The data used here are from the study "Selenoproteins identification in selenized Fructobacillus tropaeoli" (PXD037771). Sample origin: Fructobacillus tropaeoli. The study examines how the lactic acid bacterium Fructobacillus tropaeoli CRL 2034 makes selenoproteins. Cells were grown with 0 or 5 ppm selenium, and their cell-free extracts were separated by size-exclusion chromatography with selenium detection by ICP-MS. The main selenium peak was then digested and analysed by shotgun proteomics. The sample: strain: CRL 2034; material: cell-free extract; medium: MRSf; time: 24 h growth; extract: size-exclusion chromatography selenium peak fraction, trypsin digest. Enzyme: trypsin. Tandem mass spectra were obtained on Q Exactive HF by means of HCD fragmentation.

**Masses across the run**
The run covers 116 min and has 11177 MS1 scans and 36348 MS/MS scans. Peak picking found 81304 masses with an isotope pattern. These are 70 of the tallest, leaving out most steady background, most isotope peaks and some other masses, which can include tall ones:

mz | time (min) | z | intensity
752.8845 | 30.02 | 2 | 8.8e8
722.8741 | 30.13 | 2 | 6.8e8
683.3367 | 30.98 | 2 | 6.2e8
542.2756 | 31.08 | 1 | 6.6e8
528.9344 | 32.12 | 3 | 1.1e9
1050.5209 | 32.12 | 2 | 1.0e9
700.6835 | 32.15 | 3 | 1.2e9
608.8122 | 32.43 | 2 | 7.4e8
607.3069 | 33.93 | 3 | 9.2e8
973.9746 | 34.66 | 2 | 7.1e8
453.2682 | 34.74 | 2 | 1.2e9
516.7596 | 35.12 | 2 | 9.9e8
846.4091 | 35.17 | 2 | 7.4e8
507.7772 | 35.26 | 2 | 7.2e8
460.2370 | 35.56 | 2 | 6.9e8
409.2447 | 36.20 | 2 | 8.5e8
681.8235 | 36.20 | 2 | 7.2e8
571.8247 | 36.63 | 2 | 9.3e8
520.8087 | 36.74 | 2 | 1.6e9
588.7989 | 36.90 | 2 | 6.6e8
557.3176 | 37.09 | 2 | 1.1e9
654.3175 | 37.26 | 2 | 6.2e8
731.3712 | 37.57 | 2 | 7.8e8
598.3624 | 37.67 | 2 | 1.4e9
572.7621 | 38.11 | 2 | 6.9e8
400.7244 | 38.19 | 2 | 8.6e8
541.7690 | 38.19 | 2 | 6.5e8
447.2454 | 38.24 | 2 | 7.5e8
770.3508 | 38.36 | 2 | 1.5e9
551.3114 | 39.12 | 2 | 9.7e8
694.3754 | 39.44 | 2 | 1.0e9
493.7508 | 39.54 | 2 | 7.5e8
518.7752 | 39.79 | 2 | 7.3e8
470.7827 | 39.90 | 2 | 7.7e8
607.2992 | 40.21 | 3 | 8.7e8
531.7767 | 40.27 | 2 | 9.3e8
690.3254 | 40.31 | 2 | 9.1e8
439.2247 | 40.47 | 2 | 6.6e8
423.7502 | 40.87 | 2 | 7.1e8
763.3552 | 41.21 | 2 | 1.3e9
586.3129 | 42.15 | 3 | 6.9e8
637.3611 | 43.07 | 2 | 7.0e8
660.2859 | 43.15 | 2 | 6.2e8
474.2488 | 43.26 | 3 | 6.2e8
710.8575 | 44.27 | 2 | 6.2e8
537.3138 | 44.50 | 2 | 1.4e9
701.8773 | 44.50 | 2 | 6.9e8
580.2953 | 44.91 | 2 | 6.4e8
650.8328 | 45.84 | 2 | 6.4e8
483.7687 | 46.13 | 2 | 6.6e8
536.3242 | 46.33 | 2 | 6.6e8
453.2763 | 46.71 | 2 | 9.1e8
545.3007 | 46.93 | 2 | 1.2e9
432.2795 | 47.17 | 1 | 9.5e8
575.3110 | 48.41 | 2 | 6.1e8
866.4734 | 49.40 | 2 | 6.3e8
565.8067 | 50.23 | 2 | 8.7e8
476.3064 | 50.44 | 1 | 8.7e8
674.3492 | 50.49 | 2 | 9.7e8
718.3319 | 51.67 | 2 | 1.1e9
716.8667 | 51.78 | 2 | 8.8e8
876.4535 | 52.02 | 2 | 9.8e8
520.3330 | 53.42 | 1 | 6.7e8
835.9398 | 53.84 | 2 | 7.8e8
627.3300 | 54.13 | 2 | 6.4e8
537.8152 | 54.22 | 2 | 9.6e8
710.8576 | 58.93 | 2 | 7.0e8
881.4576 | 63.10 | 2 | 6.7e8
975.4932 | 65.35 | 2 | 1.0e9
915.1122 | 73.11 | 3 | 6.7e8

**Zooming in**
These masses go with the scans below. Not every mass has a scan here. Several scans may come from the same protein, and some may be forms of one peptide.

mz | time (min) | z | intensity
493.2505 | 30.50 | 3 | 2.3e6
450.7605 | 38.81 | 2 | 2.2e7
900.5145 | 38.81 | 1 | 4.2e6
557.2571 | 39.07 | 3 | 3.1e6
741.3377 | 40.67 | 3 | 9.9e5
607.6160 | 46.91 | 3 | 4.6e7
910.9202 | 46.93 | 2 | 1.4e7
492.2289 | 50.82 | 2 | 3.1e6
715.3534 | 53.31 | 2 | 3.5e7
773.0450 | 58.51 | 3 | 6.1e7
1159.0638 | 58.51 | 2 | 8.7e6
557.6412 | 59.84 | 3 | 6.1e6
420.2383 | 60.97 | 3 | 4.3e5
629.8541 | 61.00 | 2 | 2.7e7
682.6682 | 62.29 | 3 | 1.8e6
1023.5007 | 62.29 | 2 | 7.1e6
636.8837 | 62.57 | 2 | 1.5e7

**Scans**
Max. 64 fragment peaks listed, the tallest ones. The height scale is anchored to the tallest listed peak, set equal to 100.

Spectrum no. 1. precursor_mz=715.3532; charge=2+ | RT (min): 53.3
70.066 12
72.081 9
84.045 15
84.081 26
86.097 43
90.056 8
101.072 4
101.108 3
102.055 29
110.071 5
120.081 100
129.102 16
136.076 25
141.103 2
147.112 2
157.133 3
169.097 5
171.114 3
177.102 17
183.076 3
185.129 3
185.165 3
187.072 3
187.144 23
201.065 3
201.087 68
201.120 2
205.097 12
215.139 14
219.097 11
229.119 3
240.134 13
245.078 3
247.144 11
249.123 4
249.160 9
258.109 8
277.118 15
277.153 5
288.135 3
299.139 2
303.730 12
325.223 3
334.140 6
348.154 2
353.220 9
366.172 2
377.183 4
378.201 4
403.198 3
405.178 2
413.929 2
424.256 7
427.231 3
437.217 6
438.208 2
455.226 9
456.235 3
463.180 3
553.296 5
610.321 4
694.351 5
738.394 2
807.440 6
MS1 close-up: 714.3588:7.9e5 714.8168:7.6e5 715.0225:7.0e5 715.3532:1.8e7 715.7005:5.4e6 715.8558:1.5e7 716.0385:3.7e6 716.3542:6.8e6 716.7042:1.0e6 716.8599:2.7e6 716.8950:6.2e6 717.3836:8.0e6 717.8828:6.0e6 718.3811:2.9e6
Assigned peaks: [(120.08, "imm. F"), (201.09, "y2-H2O"), (86.10, "imm. L/I"), (102.06, "imm. E"), (84.08, "imm. K-NH3"), (136.08, "imm. Y"), (177.10, "int(GF-CO)"), (84.05, "imm. E-H2O"), (277.12, "int(FE)"), (240.13, "int(PAA)"), (70.07, "imm. P"), (205.10, "int(GF)"), (219.10, "y2"), (455.23, "b3"), (353.22, "int(PAAL)"), (90.06, "y1"), (258.11, "int(AEG)"), (424.26, "int(PAALA)"), (334.14, "int(EGF)"), (807.44, "b7"), (437.22, "b3-H2O"), (694.35, "b6"), (169.10, "int(PA)"), (553.30, "int(PAALAE)"), (249.12, "int(FE-CO)"), (427.23, "a3"), (185.13, "int(AL)"), (101.11, "a1"), (403.20, "int(YPAA)"), (157.13, "int(AL-CO)"), (463.18, "int(EGFE)"), (187.07, "int(EG)"), (366.17, "y3"), (141.10, "int(PA-CO)"), (405.18, "y4-H2O"), (348.15, "y3-H2O"), (438.21, "b3-NH3")]
Rank 1: KYYPAALAEGFEA (99%)

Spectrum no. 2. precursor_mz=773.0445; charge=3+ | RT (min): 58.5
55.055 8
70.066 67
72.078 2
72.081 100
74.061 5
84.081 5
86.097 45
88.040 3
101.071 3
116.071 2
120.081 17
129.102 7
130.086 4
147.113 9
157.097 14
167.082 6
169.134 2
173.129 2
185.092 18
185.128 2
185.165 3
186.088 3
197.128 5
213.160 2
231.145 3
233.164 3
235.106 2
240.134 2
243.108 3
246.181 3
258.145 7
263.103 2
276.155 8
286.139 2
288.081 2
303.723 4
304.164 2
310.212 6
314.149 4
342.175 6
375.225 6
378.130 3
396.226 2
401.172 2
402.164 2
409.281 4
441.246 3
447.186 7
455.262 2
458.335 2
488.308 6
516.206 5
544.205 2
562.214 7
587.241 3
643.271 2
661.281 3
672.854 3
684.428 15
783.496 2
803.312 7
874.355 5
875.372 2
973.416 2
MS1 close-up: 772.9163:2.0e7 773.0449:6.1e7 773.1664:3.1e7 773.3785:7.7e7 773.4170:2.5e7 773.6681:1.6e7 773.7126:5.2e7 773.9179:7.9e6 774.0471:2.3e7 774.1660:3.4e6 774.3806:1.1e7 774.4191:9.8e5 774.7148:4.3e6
Assigned peaks: [(72.08, "imm. V"), (70.07, "imm. P"), (86.10, "imm. L/I"), (185.09, "int(PS)"), (120.08, "imm. F"), (684.43, "y6"), (157.10, "int(PS-CO)"), (147.11, "y1"), (276.16, "y2"), (129.10, "y1-H2O"), (447.19, "int(PSFD)"), (562.21, "int(PSFDD)"), (803.31, "b7"), (258.15, "y2-H2O"), (167.08, "int(PS-H2O)"), (375.23, "y3"), (310.21, "int(PVL)"), (488.31, "y4"), (74.06, "y1 2+"), (874.36, "b8"), (84.08, "imm. K-NH3"), (516.21, "b4"), (197.13, "int(VP)"), (130.09, "y1-NH3"), (409.28, "int(VPVL)"), (587.24, "b5"), (185.17, "int(VL-CO)"), (378.13, "int(FDD)"), (88.04, "a1"), (661.28, "int(PSFDDV)"), (441.25, "y8-NH3 2+"), (672.85, "y12 2+"), (401.17, "b3"), (213.16, "int(VL)"), (402.16, "b7 2+"), (235.11, "int(SF)"), (263.10, "int(FD)"), (169.13, "int(VP-CO)"), (973.42, "b9"), (783.50, "y7"), (286.14, "int(DAV)")]
Rank 1: DREDATDAVPSFDDVPVLVEK (99%)

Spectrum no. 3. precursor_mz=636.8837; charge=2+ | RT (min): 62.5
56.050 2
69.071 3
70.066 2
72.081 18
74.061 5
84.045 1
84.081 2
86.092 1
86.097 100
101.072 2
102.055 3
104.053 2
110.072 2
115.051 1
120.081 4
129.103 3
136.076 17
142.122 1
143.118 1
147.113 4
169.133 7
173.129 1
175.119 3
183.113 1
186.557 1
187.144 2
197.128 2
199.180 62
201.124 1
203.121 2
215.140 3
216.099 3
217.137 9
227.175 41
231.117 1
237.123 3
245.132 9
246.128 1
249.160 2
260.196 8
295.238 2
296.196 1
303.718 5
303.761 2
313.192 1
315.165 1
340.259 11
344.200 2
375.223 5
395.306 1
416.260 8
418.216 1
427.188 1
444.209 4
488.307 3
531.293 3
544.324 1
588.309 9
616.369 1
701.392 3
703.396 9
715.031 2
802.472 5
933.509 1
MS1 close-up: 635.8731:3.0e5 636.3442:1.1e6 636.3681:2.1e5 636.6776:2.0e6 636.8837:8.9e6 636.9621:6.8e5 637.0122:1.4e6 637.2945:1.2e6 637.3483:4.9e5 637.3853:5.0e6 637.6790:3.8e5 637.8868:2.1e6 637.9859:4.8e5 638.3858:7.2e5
Assigned peaks: [(86.10, "imm. L/I"), (199.18, "a2"), (227.18, "b2"), (72.08, "imm. V"), (340.26, "b3"), (217.14, "int(LM-CO)"), (245.13, "int(LM)"), (703.40, "y6"), (260.20, "y2"), (802.47, "y7"), (375.22, "y3"), (444.21, "int(SQLD)"), (147.11, "y1"), (129.10, "y1-H2O"), (216.10, "int(SQ)"), (488.31, "y4"), (104.05, "imm. M"), (101.07, "imm. Q"), (84.08, "imm. K-NH3"), (344.20, "int(LMV)"), (203.12, "int(MV-CO)"), (84.05, "imm. Q-NH3"), (231.12, "int(MV)"), (616.37, "y5"), (315.17, "int(VSQ)"), (933.51, "y8")]
Rank 1: LILMVSQLDLK (99%)

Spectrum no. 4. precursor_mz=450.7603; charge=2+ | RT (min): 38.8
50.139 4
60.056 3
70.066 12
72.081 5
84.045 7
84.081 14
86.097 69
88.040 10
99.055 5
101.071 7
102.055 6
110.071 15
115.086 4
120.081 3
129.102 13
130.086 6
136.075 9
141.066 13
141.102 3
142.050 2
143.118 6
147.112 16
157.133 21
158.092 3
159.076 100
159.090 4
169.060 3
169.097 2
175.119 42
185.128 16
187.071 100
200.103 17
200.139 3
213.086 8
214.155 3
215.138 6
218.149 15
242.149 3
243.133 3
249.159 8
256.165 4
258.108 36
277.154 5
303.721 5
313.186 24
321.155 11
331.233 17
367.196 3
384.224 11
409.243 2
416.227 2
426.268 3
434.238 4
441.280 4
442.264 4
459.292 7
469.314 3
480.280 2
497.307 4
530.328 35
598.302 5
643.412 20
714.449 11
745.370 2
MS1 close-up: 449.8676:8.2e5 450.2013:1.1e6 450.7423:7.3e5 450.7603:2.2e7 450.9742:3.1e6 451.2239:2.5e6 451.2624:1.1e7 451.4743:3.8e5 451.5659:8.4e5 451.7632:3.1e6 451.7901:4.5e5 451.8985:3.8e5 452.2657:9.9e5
Assigned peaks: [(159.08, "a2"), (187.07, "b2"), (86.10, "imm. L/I"), (258.11, "b3"), (530.33, "y5"), (313.19, "int(LAQ)"), (157.13, "int(AL-CO)"), (643.41, "y6"), (331.23, "y3"), (200.10, "int(AQ)"), (185.13, "int(AL)"), (147.11, "y1"), (218.15, "y2"), (84.08, "imm. K-NH3"), (129.10, "y1-H2O"), (714.45, "y7"), (384.22, "int(ALAQ)"), (88.04, "a1"), (84.05, "imm. Q-NH3"), (459.29, "y4"), (101.07, "imm. Q"), (130.09, "y1-NH3"), (256.17, "int(AAL)"), (441.28, "y4-H2O"), (442.26, "y4-NH3"), (426.27, "int(LAQL)"), (200.14, "y2-H2O"), (214.16, "int(QL-CO)"), (242.15, "int(QL)"), (169.06, "b2-H2O")]
Rank 1: DAALAQLAK (99%)

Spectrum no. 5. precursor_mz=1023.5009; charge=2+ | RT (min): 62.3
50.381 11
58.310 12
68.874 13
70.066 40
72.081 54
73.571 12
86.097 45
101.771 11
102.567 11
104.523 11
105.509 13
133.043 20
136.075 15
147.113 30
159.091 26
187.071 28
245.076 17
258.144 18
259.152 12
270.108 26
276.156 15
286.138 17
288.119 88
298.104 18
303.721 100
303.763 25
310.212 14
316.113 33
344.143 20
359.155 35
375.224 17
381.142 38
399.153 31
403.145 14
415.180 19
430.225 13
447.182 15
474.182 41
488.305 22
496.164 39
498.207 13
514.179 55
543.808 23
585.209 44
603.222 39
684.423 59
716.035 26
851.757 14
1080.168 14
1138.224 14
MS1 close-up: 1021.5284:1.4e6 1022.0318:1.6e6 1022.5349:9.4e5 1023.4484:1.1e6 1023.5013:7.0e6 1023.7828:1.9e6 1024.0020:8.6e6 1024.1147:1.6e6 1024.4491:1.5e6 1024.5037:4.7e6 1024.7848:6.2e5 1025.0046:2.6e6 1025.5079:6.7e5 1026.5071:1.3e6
Against scan 2, this peptide measures about 271.12 Da lighter. Shared peaks include scan 2's y1, y2, y3, y4 and y6. Moved by the same mass: that scan's b4 to 245.08 (b2 here), b5 to 316.11 (b3 here), b8 to 603.22 (b6 here).
Assigned peaks: [(288.12, "a3"), (684.42, "y6"), (514.18, "b5-H2O"), (72.08, "imm. V"), (86.10, "imm. L/I"), (585.21, "b6-H2O"), (70.07, "imm. P"), (603.22, "b6"), (359.16, "int(ATDA)"), (316.11, "b3"), (399.15, "b4-H2O"), (147.11, "y1"), (187.07, "int(DA)"), (488.31, "y4"), (258.14, "y2-H2O"), (298.10, "b3-H2O"), (286.14, "int(DAV)"), (375.22, "y3"), (245.08, "b2"), (276.16, "y2"), (403.15, "int(DATD)"), (310.21, "int(PVL)")]
Rank 1: EDATDAVPSFDDVPVLVEK (90%)

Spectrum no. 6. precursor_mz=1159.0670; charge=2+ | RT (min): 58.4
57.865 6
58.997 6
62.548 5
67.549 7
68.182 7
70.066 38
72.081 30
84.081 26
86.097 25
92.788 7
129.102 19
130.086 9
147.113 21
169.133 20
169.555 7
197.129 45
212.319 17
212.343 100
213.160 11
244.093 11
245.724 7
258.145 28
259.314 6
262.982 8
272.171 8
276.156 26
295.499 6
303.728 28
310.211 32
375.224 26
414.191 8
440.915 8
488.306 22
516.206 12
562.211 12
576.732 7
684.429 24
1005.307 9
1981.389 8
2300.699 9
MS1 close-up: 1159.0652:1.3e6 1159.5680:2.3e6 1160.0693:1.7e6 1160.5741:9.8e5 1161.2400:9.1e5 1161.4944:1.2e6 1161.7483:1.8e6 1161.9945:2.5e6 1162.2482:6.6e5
The same neutral mass as scan 2, at another charge and at about the same time. The peaks in common include scan 2's b4, y1, y2, y3, y4 and y6.
Assigned peaks: [(70.07, "imm. P"), (310.21, "int(PVL)"), (72.08, "imm. V"), (258.15, "y2-H2O"), (276.16, "y2"), (84.08, "imm. K-NH3"), (375.22, "y3"), (86.10, "imm. L/I"), (684.43, "y6"), (488.31, "y4"), (147.11, "y1"), (129.10, "y1-H2O"), (516.21, "b4"), (562.21, "int(PSFDD)"), (130.09, "y1-NH3")]
Rank 1: DREDATDAVPSFDDVPVLVEK (90%)

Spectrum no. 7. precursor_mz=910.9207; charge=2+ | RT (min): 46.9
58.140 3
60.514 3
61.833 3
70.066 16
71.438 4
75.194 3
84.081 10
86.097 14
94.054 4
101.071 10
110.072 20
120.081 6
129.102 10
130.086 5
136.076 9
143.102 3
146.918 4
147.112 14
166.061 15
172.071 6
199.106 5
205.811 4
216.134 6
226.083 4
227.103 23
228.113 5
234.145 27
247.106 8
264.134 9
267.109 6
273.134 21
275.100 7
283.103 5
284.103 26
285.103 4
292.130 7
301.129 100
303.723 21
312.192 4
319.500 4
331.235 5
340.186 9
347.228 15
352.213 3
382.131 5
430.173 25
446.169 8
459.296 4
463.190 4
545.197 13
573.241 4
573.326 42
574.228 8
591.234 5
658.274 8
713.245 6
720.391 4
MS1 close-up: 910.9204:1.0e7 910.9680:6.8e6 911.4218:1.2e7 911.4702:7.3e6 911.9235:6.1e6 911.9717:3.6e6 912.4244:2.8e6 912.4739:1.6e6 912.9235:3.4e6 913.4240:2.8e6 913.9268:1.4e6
Assigned peaks: [(301.13, "b2"), (573.33, "y5"), (234.15, "y2"), (430.17, "b3"), (227.10, "int(PE)"), (273.13, "a2"), (110.07, "imm. H"), (70.07, "imm. P"), (347.23, "y3"), (86.10, "imm. L/I"), (147.11, "y1"), (545.20, "b4"), (129.10, "y1-H2O"), (84.08, "imm. K-NH3"), (136.08, "imm. Y"), (340.19, "int(PEL)"), (658.27, "b5"), (120.08, "imm. F"), (267.11, "int(HE)"), (216.13, "y2-H2O"), (130.09, "y1-NH3"), (199.11, "int(PE-CO)"), (720.39, "y6")]
Rank 1: YHEDLGADEAFPELSK (99%)

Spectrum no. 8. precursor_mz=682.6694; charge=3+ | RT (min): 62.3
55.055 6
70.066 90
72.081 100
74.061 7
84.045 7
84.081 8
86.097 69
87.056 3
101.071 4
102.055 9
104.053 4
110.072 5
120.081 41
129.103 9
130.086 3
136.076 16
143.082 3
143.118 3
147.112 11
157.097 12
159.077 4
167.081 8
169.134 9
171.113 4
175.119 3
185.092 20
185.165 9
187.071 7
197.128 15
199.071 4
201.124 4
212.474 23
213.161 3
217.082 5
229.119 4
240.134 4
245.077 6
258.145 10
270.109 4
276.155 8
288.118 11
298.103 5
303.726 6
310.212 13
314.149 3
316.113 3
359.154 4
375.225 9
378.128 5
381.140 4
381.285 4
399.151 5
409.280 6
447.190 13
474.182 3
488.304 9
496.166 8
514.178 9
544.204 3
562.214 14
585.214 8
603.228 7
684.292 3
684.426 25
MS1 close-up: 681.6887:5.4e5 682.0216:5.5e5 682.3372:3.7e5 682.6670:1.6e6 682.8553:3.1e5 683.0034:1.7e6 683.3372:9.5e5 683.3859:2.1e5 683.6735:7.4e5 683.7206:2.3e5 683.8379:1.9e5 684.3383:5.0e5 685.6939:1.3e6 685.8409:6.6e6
Same neutral mass as scan 5, in a different charge state and at about the same time. Shared peaks include that scan's b2, b3, b6, y1, y2, y3, y4 and y6.
Assigned peaks: [(72.08, "imm. V"), (70.07, "imm. P"), (86.10, "imm. L/I"), (120.08, "imm. F"), (684.43, "y6"), (185.09, "int(PS)"), (197.13, "int(VP)"), (562.21, "int(PSFDD)"), (447.19, "int(PSFD)"), (310.21, "int(PVL)"), (157.10, "int(PS-CO)"), (147.11, "y1"), (288.12, "a3"), (258.15, "y2-H2O"), (375.23, "y3"), (185.17, "int(VL-CO)"), (169.13, "int(VP-CO)"), (488.30, "y4"), (129.10, "y1-H2O"), (514.18, "b5-H2O"), (102.06, "a1"), (276.16, "y2"), (585.21, "b6-H2O"), (84.08, "imm. K-NH3"), (167.08, "int(PS-H2O)"), (74.06, "y1 2+"), (187.07, "int(DA)"), (84.05, "imm. E-H2O"), (603.23, "b6"), (245.08, "b2"), (409.28, "int(VPVL)"), (298.10, "b3-H2O"), (399.15, "b4-H2O"), (378.13, "int(FDD)"), (217.08, "a2"), (171.11, "int(AV)"), (159.08, "int(DA-CO)"), (359.15, "int(ATDA)"), (229.12, "int(VE)"), (201.12, "int(VE-CO)"), (213.16, "int(VL)"), (130.09, "y1-NH3"), (684.29, "b7-H2O"), (143.12, "int(AV-CO)"), (316.11, "b3")]
Rank 1: EDATDAVPSFDDVPVLVEK (90%)

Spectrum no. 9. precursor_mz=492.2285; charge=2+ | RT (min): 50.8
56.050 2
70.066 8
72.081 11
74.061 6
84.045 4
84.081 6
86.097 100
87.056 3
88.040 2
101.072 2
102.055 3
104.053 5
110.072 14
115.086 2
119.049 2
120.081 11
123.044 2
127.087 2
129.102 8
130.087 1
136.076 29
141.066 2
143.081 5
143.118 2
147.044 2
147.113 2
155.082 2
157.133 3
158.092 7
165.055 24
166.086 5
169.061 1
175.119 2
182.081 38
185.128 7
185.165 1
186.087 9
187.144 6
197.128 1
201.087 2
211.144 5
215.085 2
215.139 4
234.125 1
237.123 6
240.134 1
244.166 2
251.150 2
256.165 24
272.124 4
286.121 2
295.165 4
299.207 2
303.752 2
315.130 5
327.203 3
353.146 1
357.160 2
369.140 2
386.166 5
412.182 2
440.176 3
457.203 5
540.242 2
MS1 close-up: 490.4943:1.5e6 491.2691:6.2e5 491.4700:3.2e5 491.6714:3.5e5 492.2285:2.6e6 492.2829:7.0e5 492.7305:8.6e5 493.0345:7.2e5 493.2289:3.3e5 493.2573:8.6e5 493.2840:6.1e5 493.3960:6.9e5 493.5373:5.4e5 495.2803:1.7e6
Assigned peaks: [(86.10, "imm. L/I"), (182.08, "y1"), (136.08, "imm. Y"), (186.09, "b2"), (158.09, "a2"), (74.06, "imm. T"), (187.14, "int(TL-CO)"), (386.17, "b4"), (315.13, "b3"), (104.05, "imm. M"), (143.08, "int(AA)"), (457.20, "b5"), (84.05, "imm. E-H2O"), (295.17, "y2"), (215.14, "int(TL)"), (272.12, "int(AEA)"), (102.06, "imm. E"), (440.18, "b5-NH3"), (87.06, "a1"), (369.14, "b4-NH3"), (201.09, "int(AE)"), (115.09, "int(AA-CO)"), (197.13, "int(TL-H2O)"), (169.06, "b2-NH3")]
Rank 1: NAEAAMTLY (99%)

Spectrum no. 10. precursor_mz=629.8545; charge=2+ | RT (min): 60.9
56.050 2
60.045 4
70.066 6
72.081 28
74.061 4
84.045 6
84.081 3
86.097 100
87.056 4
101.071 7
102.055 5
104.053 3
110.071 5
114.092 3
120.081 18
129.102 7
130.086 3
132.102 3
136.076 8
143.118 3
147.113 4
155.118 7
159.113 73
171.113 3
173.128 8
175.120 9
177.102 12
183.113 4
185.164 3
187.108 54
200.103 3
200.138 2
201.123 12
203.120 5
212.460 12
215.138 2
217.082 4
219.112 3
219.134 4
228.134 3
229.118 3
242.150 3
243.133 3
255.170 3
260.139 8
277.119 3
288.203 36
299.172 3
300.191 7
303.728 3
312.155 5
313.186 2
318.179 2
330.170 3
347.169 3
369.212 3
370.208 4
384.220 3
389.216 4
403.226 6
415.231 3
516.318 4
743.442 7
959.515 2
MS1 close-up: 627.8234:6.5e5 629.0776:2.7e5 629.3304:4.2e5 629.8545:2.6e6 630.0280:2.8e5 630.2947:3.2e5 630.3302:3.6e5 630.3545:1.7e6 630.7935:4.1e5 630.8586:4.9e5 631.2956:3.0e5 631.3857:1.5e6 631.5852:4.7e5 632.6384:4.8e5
Assigned peaks: [(86.10, "imm. L/I"), (159.11, "a2"), (187.11, "b2"), (288.20, "y2"), (72.08, "imm. V"), (201.12, "int(LS)"), (175.12, "y1"), (173.13, "int(LS-CO)"), (300.19, "b3"), (743.44, "y6"), (84.05, "imm. E-H2O"), (403.23, "y3"), (102.06, "imm. E"), (183.11, "int(LS-H2O)"), (516.32, "y4"), (60.05, "a1"), (87.06, "imm. N"), (217.08, "int(SE)"), (228.13, "int(LN)"), (369.21, "b4-H2O"), (243.13, "int(EL)"), (229.12, "int(LD)"), (215.14, "int(EL-CO)"), (200.14, "int(LN-CO)"), (959.52, "y8")]
Rank 1: SVLSELNLDLR (99%)

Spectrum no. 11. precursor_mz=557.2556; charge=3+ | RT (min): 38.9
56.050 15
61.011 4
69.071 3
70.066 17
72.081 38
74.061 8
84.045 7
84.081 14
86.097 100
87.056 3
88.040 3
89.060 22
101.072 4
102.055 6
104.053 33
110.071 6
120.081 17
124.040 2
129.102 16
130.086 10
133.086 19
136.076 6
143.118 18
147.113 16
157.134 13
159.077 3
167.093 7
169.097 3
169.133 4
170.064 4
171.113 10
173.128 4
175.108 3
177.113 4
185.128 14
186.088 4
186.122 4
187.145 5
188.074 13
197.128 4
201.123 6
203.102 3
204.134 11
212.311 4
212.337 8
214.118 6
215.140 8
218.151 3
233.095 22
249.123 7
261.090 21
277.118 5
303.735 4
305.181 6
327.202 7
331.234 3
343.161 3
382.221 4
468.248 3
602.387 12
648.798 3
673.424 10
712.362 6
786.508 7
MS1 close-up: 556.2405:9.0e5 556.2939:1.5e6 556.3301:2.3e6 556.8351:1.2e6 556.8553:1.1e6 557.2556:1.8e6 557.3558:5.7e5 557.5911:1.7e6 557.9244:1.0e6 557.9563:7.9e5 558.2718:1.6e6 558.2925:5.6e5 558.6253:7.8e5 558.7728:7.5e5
Assigned peaks: nothing assigned
Rank 1: not identified

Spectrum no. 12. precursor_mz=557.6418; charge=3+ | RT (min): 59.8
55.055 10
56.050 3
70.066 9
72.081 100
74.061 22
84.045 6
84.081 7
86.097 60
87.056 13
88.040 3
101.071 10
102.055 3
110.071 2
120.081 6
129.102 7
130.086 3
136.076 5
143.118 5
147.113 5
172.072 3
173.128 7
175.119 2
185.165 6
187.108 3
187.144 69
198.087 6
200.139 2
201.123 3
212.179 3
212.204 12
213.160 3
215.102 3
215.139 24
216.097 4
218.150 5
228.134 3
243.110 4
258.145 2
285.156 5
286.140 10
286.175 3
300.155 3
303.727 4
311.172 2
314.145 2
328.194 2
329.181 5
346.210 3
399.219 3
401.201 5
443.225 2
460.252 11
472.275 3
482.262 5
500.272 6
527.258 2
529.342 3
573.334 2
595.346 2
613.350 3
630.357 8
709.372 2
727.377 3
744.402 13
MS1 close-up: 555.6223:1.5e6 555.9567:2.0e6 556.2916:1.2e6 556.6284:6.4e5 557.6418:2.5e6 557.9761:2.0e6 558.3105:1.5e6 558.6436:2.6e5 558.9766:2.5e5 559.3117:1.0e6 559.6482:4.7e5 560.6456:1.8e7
Assigned peaks: nothing assigned
Rank 1: no confident match

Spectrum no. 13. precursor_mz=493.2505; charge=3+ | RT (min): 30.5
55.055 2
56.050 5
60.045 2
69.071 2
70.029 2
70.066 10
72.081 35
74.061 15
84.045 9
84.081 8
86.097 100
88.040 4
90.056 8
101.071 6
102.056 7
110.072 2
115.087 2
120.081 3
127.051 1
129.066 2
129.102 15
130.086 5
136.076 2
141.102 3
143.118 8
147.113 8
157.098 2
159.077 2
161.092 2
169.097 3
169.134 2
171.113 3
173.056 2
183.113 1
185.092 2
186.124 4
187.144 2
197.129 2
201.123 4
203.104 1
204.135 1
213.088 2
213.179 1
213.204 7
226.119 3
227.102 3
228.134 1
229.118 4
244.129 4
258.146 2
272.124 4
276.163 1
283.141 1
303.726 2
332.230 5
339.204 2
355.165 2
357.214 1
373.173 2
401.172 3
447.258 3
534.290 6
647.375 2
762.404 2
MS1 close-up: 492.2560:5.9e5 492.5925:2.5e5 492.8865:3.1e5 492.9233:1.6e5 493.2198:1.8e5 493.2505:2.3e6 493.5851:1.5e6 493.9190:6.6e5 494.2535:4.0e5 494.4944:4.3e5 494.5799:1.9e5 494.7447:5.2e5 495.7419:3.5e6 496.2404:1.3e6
Assigned peaks: nothing assigned
Rank 1: unidentified

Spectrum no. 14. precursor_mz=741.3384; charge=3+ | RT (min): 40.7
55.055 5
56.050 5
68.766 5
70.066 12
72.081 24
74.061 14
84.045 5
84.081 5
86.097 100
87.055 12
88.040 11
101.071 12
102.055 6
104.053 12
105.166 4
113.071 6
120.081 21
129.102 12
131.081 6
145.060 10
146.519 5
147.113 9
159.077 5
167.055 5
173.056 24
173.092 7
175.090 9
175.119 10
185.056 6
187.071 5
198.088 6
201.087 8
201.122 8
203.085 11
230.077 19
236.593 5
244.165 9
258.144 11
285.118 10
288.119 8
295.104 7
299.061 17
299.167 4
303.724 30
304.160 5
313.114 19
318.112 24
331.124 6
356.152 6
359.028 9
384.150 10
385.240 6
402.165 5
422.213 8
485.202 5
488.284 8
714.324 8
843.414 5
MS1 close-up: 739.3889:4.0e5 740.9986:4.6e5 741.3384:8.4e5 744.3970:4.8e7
Assigned peaks: nothing assigned
Rank 1: not identified

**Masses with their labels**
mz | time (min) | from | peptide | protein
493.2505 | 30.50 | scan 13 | unknown | -
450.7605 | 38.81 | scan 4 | DAALAQLAK | Putative truncated cell surface protein (A0A3F3GW13)
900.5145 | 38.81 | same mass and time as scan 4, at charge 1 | DAALAQLAK | Putative truncated cell surface protein (A0A3F3GW13)
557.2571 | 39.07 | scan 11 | unknown | -
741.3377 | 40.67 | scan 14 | unknown | -
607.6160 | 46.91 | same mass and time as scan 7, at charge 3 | YHEDLGADEAFPELSK | ileS
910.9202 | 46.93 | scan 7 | YHEDLGADEAFPELSK | ileS
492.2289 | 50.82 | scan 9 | NAEAAMTLY | ileS
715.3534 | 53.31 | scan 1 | KYYPAALAEGFEA | ileS
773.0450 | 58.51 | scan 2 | DREDATDAVPSFDDVPVLVEK | ileS
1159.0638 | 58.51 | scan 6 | DREDATDAVPSFDDVPVLVEK | ileS
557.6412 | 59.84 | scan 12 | unknown | -
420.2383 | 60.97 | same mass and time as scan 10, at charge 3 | SVLSELNLDLR | ileS
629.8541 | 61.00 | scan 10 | SVLSELNLDLR | ileS
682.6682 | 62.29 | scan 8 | EDATDAVPSFDDVPVLVEK | ileS
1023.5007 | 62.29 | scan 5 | EDATDAVPSFDDVPVLVEK | ileS
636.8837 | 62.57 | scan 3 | LILMVSQLDLK | ileS

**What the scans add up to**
- Scans 1, 2, 3, 5, 6, 7, 8, 9 and 10: 7 peptides of Isoleucine--tRNA ligase (ileS, A0A3F3H804). These scans cover residues 828-836, 843-885, 897-912 and 920-932 of its 932 residues.